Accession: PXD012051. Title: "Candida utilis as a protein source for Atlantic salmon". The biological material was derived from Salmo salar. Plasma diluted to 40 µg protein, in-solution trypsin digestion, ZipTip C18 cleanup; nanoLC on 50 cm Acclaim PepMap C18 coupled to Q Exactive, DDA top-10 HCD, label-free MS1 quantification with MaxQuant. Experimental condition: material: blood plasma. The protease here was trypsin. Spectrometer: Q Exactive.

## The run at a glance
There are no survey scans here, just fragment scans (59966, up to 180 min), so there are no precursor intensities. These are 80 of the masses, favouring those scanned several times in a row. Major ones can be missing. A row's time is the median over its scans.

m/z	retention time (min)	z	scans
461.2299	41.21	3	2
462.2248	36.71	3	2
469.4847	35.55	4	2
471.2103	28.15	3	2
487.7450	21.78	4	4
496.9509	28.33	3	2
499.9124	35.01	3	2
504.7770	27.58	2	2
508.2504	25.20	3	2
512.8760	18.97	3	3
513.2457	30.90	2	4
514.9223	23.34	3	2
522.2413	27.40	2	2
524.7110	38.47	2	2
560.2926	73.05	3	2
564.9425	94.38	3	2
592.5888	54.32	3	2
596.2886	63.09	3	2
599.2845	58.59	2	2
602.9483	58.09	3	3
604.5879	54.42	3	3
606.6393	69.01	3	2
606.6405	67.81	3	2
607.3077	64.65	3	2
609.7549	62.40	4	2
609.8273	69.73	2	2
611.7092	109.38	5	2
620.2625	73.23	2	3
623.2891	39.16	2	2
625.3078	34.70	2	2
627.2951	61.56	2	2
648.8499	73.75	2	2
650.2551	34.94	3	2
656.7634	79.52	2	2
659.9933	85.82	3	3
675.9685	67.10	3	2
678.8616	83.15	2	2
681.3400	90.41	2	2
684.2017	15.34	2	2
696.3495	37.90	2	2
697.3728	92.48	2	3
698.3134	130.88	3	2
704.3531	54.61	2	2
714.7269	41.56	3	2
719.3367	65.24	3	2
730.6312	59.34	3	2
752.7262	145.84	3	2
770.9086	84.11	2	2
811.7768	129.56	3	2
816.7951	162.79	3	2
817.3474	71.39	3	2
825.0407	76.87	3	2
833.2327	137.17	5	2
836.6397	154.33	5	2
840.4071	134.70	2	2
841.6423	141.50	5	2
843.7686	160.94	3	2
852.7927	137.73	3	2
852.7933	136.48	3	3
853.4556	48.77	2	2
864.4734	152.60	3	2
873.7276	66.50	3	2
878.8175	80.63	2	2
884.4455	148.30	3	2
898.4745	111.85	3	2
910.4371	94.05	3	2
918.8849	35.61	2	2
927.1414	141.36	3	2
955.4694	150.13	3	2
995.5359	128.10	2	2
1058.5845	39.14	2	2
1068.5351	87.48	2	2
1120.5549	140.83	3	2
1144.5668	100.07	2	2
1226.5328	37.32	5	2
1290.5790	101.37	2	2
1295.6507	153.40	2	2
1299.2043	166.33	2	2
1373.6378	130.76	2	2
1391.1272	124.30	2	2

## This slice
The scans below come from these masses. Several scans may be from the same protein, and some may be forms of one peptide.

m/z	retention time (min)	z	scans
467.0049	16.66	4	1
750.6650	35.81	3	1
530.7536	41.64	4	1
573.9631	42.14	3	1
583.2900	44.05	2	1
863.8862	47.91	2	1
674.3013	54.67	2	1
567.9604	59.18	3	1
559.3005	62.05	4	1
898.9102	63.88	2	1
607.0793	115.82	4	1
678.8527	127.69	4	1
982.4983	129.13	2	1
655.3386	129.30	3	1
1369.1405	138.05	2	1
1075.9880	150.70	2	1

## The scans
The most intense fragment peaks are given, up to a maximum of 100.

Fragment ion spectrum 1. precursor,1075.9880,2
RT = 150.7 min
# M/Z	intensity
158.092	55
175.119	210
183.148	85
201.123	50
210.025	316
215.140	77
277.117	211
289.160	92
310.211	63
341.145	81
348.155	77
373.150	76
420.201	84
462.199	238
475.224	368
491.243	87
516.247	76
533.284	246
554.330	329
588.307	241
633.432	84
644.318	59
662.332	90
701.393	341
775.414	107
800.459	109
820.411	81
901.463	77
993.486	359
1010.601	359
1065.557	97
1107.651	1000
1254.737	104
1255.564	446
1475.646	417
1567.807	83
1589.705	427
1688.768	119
Fragment matches: y1-NH3 158.09, y1 175.12, internal FE 277.12, y3 289.16, internal FEA 348.16, b4-H2O 373.15, y4 420.20, b5 462.20, y5 533.28, y6-H2O 644.32, y6 662.33, y7 775.41, y9 993.49, y11 1255.56, y13 1475.65, y14 1589.71, y15 1688.77
Best match: GGFEAVNGYFDSMLELMGGR selected as M+1
ID confidence: 99%
Could also be: -

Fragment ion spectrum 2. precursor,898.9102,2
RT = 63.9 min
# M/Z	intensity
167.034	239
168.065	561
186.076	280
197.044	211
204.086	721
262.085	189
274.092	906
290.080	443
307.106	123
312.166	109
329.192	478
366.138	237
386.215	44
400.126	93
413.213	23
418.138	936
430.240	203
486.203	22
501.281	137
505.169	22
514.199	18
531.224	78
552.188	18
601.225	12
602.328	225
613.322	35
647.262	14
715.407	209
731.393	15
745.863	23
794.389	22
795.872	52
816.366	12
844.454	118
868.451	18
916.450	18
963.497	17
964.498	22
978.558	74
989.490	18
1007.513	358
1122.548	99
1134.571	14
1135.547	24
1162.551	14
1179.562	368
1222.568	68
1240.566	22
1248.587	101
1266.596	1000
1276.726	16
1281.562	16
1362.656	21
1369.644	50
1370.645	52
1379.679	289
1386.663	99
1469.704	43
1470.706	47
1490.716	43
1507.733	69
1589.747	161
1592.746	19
Fragment matches: a2 262.09, b2 290.08, y3-NH3 312.17, y3 329.19, b3-H2O 400.13, y4-NH3 413.21, b3 418.14, y4 430.24, y5 501.28, b4-NH3 514.20, b4 531.22, b5-NH3 601.23, y6 602.33, y7 715.41, y14-NH3^2 745.86, y8 844.45, y9 1007.51, y10 1122.55, y11 1179.56, y12-H2O 1248.59, y12 1266.60, y13-NH3 1362.66, y13 1379.68, y14-NH3 1490.72, y14 1507.73
Best match: C[Carbamidomethyl]EQISGDYELTATPGR
ID confidence: 99%
Could also be: -

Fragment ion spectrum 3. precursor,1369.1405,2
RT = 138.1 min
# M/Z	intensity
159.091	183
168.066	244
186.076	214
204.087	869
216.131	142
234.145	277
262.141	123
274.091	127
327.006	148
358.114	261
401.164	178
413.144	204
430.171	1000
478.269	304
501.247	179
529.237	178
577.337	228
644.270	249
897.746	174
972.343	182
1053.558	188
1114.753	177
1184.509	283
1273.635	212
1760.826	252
Fragment matches: imm. W 159.09, y2-H2O 216.13, y2 234.15, internal ADVD 401.16, b4 430.17, y4 478.27, a5 501.25, b5 529.24, y5 577.34, b6 644.27, y9 1053.56, y15 1760.83
Best match: WGADVDAYVVDTNYDEYAIVMLSK
ID confidence: 90%
Could also be: -

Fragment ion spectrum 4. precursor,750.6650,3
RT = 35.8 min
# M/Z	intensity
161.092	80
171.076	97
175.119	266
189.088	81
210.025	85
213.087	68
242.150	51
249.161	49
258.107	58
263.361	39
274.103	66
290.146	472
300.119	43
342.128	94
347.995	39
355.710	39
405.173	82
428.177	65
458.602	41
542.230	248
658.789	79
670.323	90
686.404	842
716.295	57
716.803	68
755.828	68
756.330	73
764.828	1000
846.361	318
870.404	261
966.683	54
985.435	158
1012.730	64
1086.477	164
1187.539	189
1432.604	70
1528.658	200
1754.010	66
Fragment matches: a2 161.09, b2-H2O 171.08, y1 175.12, b2 189.09, internal PD 213.09, internal GAL 242.15, internal EGA 258.11, internal SEG 274.10, y2 290.15, b3-H2O 300.12, internal PDE 342.13, y3 405.17, b5-H2O 428.18, y4 542.23, y11^2 658.79, y5 670.32, y12^2 716.30, y12^2 13C 716.80, y13-H2O^2 755.83, y13-H2O^2 13C 756.33, y13^2 764.83, y14^2 846.36, y7 870.40, y8 985.44, y9 1086.48, y10 1187.54, y13 1528.66
Best match: TSEGALYPDETTDAEKHDDR
ID confidence: 99%
Could also be: -

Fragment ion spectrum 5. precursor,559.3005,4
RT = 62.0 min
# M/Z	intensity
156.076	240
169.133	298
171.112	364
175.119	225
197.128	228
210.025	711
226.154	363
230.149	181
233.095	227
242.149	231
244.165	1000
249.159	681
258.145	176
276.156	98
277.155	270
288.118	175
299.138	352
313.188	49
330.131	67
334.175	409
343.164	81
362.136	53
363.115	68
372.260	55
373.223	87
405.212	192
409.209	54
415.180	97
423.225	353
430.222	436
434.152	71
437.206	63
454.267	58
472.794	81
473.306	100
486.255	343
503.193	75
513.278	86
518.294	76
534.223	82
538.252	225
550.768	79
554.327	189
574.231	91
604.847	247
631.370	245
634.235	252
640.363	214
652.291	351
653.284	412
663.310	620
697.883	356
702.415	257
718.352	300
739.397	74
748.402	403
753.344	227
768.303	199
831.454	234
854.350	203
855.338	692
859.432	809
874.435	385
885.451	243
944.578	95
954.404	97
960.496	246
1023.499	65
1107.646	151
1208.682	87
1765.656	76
Fragment matches: b2 171.11, y2-H2O 226.15, y2 244.17, internal TDA 288.12, b3 334.18, y3 372.26, internal YLQ 405.21, internal ATYT 437.21, y8^2 472.79, y4 473.31, y9^2 554.33, y10^2 604.85, y11-H2O^2 631.37, y11^2 640.36, y12^2 697.88, y13-H2O^2 739.40, y13^2 748.40, y15-NH3^2 885.45, y8 944.58, y9 1107.65, y10 1208.68
Best match: AVYLQYTDATYTKEITKPK selected as M+1
ID confidence: 99%
Could also be: -

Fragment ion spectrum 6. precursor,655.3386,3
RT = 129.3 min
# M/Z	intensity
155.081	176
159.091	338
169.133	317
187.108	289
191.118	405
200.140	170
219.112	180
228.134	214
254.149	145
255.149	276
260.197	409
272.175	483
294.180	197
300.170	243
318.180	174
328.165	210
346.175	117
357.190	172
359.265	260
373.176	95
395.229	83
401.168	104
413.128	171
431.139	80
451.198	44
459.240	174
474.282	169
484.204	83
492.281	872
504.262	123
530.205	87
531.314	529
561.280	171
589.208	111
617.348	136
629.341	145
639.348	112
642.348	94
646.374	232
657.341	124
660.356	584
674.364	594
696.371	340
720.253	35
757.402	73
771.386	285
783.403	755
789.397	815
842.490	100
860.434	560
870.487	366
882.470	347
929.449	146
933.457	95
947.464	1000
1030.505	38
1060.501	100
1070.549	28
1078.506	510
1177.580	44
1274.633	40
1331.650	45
Fragment matches: internal GP 155.08, imm. W 159.09, internal GPV 254.15, y2 260.20, a2 272.18, b2 300.17, internal LGF 318.18, b3 357.19, y3 359.27, internal EGDV 401.17, internal EEGD 431.14, b4 504.26, y5 531.31, b5 617.35, y6-H2O 642.35, a6 646.37, y6 660.36, b6 674.36, y7-H2O 771.39, y7 789.40, a8 842.49, y8 860.43, b8 870.49, y9-H2O 929.45, y9 947.46, y10-CH4SO 1030.51
Best match: WLGFLGPVM[Oxidation]SAEEGDVIK
ID confidence: 75%
Could also be: WLGFLGP[Oxidation]VMSAEEGDVIK (prob. 15%)

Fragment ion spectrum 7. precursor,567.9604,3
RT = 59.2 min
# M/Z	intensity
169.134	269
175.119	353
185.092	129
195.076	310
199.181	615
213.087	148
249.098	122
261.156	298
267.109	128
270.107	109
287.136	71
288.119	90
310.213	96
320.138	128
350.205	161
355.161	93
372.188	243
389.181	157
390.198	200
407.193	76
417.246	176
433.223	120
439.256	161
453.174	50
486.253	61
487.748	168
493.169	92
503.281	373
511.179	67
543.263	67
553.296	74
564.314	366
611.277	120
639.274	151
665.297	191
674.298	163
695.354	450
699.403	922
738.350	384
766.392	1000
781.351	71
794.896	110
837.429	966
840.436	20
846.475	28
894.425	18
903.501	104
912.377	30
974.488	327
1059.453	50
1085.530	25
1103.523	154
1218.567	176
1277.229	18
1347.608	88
Fragment matches: b3-H2O^2 169.13, y1 175.12, a2 199.18, internal EH-H2O 249.10, internal EH 267.11, y2-NH3 287.14, y3 417.25, b7^2 433.22, internal DEHA 453.17, internal LKED 486.25, y8^2 487.75, internal EDEH 511.18, y9-H2O^2 543.26, y4 564.31, y11-H2O^2 665.30, y11^2 674.30, y5 695.35, y12^2 738.35, y6 766.39, y13^2 794.90, y7 837.43, y8 974.49, y9-H2O 1085.53, y9 1103.52, y10 1218.57, y11 1347.61
Best match: LLKEDEHAAMFLER
ID confidence: 99%
Could also be: -
Likely interfering peptide: ETGFPVIENK, 2+, precursor 567.30. Ions: y2 261.16, b3 288.12, y3 390.20, y4 503.28, y6 699.40, y7 846.48

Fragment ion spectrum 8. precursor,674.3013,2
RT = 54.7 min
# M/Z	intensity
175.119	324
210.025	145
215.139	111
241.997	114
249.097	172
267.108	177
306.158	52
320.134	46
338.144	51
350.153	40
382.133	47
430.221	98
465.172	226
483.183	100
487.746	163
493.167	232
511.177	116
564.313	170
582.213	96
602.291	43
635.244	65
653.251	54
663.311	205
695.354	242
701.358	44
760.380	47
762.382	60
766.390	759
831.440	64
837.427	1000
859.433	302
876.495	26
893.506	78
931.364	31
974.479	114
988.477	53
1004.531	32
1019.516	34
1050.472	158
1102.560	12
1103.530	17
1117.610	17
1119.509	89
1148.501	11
Compared with scan 7, this peptide measures about 354.27 Da lighter. The peaks in common include that scan's y1, y4, y5, y6, y7, y8, y8^2 and y9.
Fragment matches: y1 175.12, internal EH-H2O 249.10, internal EH 267.11, internal EHA-H2O 320.13, internal EHA 338.14, internal AMF 350.15, internal DEH 382.13, a4 483.18, y8^2 487.75, b4-H2O 493.17, b4 511.18, y4 564.31, b5 582.21, b6-H2O 635.24, b6 653.25, y5 695.35, y6 766.39, y7 837.43, b8 931.36, y8 974.48, y9 1103.53
Best match: EDEHAAMFLER
ID confidence: 99%
Could also be: -

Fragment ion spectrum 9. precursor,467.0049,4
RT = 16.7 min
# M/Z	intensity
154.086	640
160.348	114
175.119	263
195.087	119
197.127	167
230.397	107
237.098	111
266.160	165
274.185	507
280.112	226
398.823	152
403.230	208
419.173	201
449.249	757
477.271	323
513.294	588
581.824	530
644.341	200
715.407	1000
Fragment matches: y1 175.12, internal HK 266.16, y2 274.19, y3 403.23, b3-NH3 419.17, y8^2 449.25, y13^3 477.27, y9^2 513.29, y10^2 581.82, y6 644.34, y13^2 715.41
Best match: KC[Carbamidomethyl]FPAVHKPRPSGEVR
ID confidence: 99%
Could also be: -

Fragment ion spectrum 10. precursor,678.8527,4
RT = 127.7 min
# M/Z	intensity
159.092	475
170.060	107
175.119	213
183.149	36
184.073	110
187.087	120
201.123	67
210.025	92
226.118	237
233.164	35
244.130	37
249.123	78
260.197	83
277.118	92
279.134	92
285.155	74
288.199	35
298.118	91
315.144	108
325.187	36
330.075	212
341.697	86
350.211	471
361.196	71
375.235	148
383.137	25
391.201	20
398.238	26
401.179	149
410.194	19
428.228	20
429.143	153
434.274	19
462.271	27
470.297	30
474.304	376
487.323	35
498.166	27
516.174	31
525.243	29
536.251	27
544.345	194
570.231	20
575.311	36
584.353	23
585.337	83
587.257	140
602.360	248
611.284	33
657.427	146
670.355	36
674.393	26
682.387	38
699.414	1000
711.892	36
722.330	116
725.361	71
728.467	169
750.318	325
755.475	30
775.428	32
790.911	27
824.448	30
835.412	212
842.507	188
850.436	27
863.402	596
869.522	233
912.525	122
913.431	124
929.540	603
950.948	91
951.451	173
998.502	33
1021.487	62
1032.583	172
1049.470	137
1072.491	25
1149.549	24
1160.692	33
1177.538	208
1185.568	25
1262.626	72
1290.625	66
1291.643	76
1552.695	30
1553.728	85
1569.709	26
Fragment matches: imm. W 159.09, y1 175.12, internal SI 201.12, internal PQ 226.12, internal DK 244.13, y2 288.20, internal WQ 315.14, internal PQV 325.19, y6-NH3^2 341.70, y6^2 350.21, y3 375.24, y7-NH3^2 398.24, b3 401.18, internal LWQ 428.23, internal KYGI 462.27, y4 474.30, b7^2 525.24, b4-NH3 570.23, y5-H2O 584.35, y5-NH3 585.34, b4 587.26, y5 602.36, y6-NH3 682.39, y6 699.41, y12^2 711.89, a5 722.33, b5 750.32, a6 835.41, b6 863.40, y8 869.52, b13-H2O^2 913.43, b14^2 950.95, b14^2 13C 951.45, b15-H2O^2 998.50, a7 1021.49, y9 1032.58, b7 1049.47, a8 1149.55, y10 1160.69, b8 1177.54, a9 1262.63, b9 1290.63, b11 1552.70
Best match: REDWYLWQIFDKYGIPQVSIR
ID confidence: 99%
Could also be: -

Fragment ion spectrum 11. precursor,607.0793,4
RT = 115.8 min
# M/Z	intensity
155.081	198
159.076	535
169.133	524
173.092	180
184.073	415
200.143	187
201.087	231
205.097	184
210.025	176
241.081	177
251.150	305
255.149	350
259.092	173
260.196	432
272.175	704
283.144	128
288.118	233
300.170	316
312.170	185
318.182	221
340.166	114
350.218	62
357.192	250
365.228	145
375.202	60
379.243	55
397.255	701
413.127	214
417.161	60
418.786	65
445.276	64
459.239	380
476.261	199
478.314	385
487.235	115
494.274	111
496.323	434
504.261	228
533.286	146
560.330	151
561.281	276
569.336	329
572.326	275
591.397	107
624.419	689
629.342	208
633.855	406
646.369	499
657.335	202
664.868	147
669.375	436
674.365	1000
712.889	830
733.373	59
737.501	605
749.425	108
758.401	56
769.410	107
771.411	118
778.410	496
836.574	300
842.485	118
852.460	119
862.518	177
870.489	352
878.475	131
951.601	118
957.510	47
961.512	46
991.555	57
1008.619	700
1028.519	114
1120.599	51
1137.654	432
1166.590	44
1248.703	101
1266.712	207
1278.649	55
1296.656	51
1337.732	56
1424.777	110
Fragment matches: internal GP 155.08, internal SA 159.08, internal AE-CO 173.09, internal AE 201.09, internal GF 205.10, internal EE-H2O 241.08, internal HL 251.15, internal EE 259.09, y2 260.20, a2 272.18, internal SAE 288.12, b2 300.17, internal LGF 318.18, internal VHL 350.22, b3 357.19, internal KVH 365.23, internal GFLG 375.20, y3-H2O 379.24, y3 397.26, internal SAEE 417.16, y7^2 418.79, a4 476.26, y4-H2O 478.31, y4 496.32, b4 504.26, y10-H2O^2 560.33, y10^2 569.34, y5 624.42, y11^2 633.86, a6 646.37, y12^2 669.38, b6 674.37, y13^2 712.89, y6 737.50, y14-H2O^2 769.41, b7 771.41, y14^2 778.41, y7 836.57, a8 842.49, b8 870.49, y8 951.60, y18^2 961.51, y9 1008.62, y10 1137.65, y11-H2O 1248.70, y11 1266.71, y12 1337.73, y13 1424.78
Best match: WLGFLGPVMSAEEGDVIKVHLK
ID confidence: 99%
Could also be: -

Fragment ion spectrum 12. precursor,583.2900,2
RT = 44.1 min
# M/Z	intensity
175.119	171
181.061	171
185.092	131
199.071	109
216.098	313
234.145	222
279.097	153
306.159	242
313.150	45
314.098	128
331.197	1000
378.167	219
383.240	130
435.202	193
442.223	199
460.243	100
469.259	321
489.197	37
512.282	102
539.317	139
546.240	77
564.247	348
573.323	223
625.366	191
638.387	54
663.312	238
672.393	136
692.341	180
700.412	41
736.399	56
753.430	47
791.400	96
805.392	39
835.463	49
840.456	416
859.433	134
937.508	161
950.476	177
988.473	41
Fragment matches: b2-NH3 199.07, b2 216.10, y2 234.15, b3-NH3 314.10, y3 331.20, internal DYV 378.17, y4 460.24, y5 573.32, y6 672.39, y7 835.46, y8 950.48
Best match: SQDYVLEPSK
ID confidence: 99%
Could also be: -

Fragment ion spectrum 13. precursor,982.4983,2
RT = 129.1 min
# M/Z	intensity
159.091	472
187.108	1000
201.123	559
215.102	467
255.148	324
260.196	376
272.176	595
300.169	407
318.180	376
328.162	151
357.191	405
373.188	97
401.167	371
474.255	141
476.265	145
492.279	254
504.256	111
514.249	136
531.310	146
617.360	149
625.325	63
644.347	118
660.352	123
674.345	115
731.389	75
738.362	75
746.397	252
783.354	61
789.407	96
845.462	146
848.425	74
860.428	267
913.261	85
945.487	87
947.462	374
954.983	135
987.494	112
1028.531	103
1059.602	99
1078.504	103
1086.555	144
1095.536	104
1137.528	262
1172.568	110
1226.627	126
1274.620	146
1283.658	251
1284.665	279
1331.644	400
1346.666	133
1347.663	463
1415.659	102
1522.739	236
Relative to scan 11, the neutral mass is about 461.31 Da lighter. Shared peaks include that scan's b2, b3, b4 and y2.
Fragment matches: imm. W 159.09, y2 260.20, a2 272.18, b2 300.17, internal LGF 318.18, b3 357.19, internal EGDV 401.17, a4 476.27, b4 504.26, y5 531.31, y6 660.35, y8 860.43, y9 947.46, y12-CH4SO 1226.63, b13-H2O 1415.66
Best match: WLGFLGPVM[Oxidation]SAEEGDVIK
ID confidence: 95%
Could also be: -

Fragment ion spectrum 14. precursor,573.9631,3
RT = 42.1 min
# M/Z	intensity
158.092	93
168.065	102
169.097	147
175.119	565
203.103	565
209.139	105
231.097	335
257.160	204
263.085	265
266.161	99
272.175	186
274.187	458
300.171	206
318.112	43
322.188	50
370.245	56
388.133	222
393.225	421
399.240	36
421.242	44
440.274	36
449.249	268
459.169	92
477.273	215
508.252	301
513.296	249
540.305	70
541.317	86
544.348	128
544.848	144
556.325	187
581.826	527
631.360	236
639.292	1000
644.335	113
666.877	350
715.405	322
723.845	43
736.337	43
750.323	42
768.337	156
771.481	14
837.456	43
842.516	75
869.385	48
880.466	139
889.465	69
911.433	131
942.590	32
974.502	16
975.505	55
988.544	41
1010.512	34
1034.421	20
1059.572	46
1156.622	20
Relative to scan 9, this peptide measures about 145.12 Da lighter. The peaks in common include scan 9's y1, y2, y6, y8^2, y9^2, y10^2, y13^2 and y13^3.
Fragment matches: y1-NH3 158.09, internal PA 169.10, y1 175.12, y2-NH3 257.16, a2 263.09, internal HK 266.16, y2 274.19, b3 388.13, y8^2 449.25, b4 459.17, y13^3 477.27, y9^2 513.30, y10^2 581.83, y11^2 631.36, y6 644.34, y12^2 666.88, y13^2 715.41, b13^2 723.85, y8-NH3 880.47
Best match: C[Pyro-carbamidomethyl]FPAVHKPRPSGEVR
ID confidence: 75%
Could also be: -

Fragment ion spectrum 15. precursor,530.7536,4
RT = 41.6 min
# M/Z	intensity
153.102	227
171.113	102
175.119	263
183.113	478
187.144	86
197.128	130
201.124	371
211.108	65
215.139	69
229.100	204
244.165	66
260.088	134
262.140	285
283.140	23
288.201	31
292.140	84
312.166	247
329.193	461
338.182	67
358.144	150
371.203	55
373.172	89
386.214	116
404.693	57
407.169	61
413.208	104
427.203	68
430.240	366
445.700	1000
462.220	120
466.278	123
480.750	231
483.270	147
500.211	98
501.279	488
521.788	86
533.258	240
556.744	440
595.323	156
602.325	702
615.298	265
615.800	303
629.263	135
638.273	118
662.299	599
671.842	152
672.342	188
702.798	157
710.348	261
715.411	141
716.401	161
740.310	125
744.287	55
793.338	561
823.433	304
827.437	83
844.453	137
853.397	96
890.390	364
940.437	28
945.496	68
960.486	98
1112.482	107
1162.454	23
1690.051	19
Fragment matches: y1 175.12, internal SGD 260.09, y3-NH3 312.17, y3 329.19, internal ISGD 373.17, b7^2 427.20, y4 430.24, y5-H2O 483.27, y5 501.28, b10^2 556.74, y6 602.33, b11-H2O^2 629.26, b11^2 638.27, b12^2 702.80, y7 715.41, b6 740.31, y8 844.45, b7 853.40, y16-NH3^2 890.39, b8 940.44, b10 1112.48
Best match: HGKC[Carbamidomethyl]EQISGDYELTATPGR selected as M+1
ID confidence: 99%
Could also be: -

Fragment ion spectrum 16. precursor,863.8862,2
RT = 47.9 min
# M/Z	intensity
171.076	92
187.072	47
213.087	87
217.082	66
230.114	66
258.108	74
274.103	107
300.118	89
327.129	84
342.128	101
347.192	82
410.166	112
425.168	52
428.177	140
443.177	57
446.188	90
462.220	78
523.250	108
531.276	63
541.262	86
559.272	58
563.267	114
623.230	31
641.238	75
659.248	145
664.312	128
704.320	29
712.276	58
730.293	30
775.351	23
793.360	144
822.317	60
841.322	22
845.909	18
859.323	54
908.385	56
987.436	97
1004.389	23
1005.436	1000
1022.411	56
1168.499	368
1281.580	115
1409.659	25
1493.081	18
Relative to scan 4, this peptide measures about 523.22 Da lighter. Shifted by that mass: scan 4's y7 to 347.19 (y3 here), y8 to 462.22 (y4 here), y9 to 563.27 (y5 here), y10 to 664.31 (y6 here), y13 to 1005.44 (y9 here).
Fragment matches: b2-H2O 171.08, internal EG 187.07, internal PD 213.09, internal SE 217.08, internal EGA 258.11, internal SEG 274.10, b3-H2O 300.12, internal PDE 342.13, y3 347.19, b5-H2O 428.18, internal PDET 443.18, b5 446.19, y4 462.22, a6 531.28, b6-H2O 541.26, b6 559.27, y5 563.27, internal PDETTD 659.25, y6 664.31, b7-H2O 704.32, y7-H2O 775.35, y7 793.36, y8 908.39, y9 1005.44, y10 1168.50, y11 1281.58
Best match: TSEGALYPDETTDAEK
ID confidence: 99%
Could also be: -

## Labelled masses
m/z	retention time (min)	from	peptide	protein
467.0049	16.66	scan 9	KC[Carbamidomethyl]FPAVHKPRPSGEVR	ferroxidase (A0A1S3KL83)
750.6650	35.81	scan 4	TSEGALYPDETTDAEKHDDR	ferroxidase (A0A1S3KL83)
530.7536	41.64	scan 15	HGKC[Carbamidomethyl]EQISGDYELTATPGR selected as M+1	Protein AMBP (A0A1S3LTS1)
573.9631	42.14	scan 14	C[Pyro-carbamidomethyl]FPAVHKPRPSGEVR (uncertain)	ferroxidase (A0A1S3KL83), if the peptide is right
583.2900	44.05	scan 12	SQDYVLEPSK	Collagen alpha-1(XXII) chain isoform X1 (A0A1S3M3L4)
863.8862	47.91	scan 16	TSEGALYPDETTDAEK	ferroxidase (A0A1S3KL83)
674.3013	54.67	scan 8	EDEHAAMFLER	ferroxidase (A0A1S3KL83)
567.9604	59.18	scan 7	LLKEDEHAAMFLER	ferroxidase (A0A1S3KL83)
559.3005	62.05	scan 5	AVYLQYTDATYTKEITKPK selected as M+1	ferroxidase (A0A1S3KL83)
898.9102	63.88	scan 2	C[Carbamidomethyl]EQISGDYELTATPGR	Protein AMBP (A0A1S3LTS1)
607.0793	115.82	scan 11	WLGFLGPVMSAEEGDVIKVHLK	ferroxidase (A0A1S3KL83)
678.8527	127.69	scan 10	REDWYLWQIFDKYGIPQVSIR	Collagen alpha-1(XXII) chain isoform X1 (A0A1S3M3L4)
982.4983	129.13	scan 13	WLGFLGPVM[Oxidation]SAEEGDVIK	ferroxidase (A0A1S3KL83)
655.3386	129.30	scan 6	WLGFLGPVM[Oxidation]SAEEGDVIK (site uncertain)	ferroxidase (A0A1S3KL83)
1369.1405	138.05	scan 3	WGADVDAYVVDTNYDEYAIVMLSK	Protein AMBP (A0A1S3LTS1)
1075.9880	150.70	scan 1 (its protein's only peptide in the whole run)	GGFEAVNGYFDSMLELMGGR selected as M+1	Group XIIB secretory phospholipase A2-like protein (A0A1S3L8Z4) (rests on one peptide)

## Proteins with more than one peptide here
- Scans 2, 3 and 15: 3 peptides of Protein AMBP (LOC100136563, A0A1S3LTS1). These scans cover residues 87-105 and 113-136 of its 356 residues.
- Scans 4, 5, 6, 7, 8, 9, 11, 13 and 16: 8 peptides of ferroxidase (cp, A0A1S3KL83). These scans cover residues 48-61, 73-113, 132-151 and 400-415 of its 1122 residues. Scan 14 may belong here too.
- Scans 10 and 12: 2 peptides of Collagen alpha-1(XXII) chain isoform X1 (LOC106570233, A0A1S3M3L4). These scans cover residues 155-164 and 310-330 of its 1624 residues.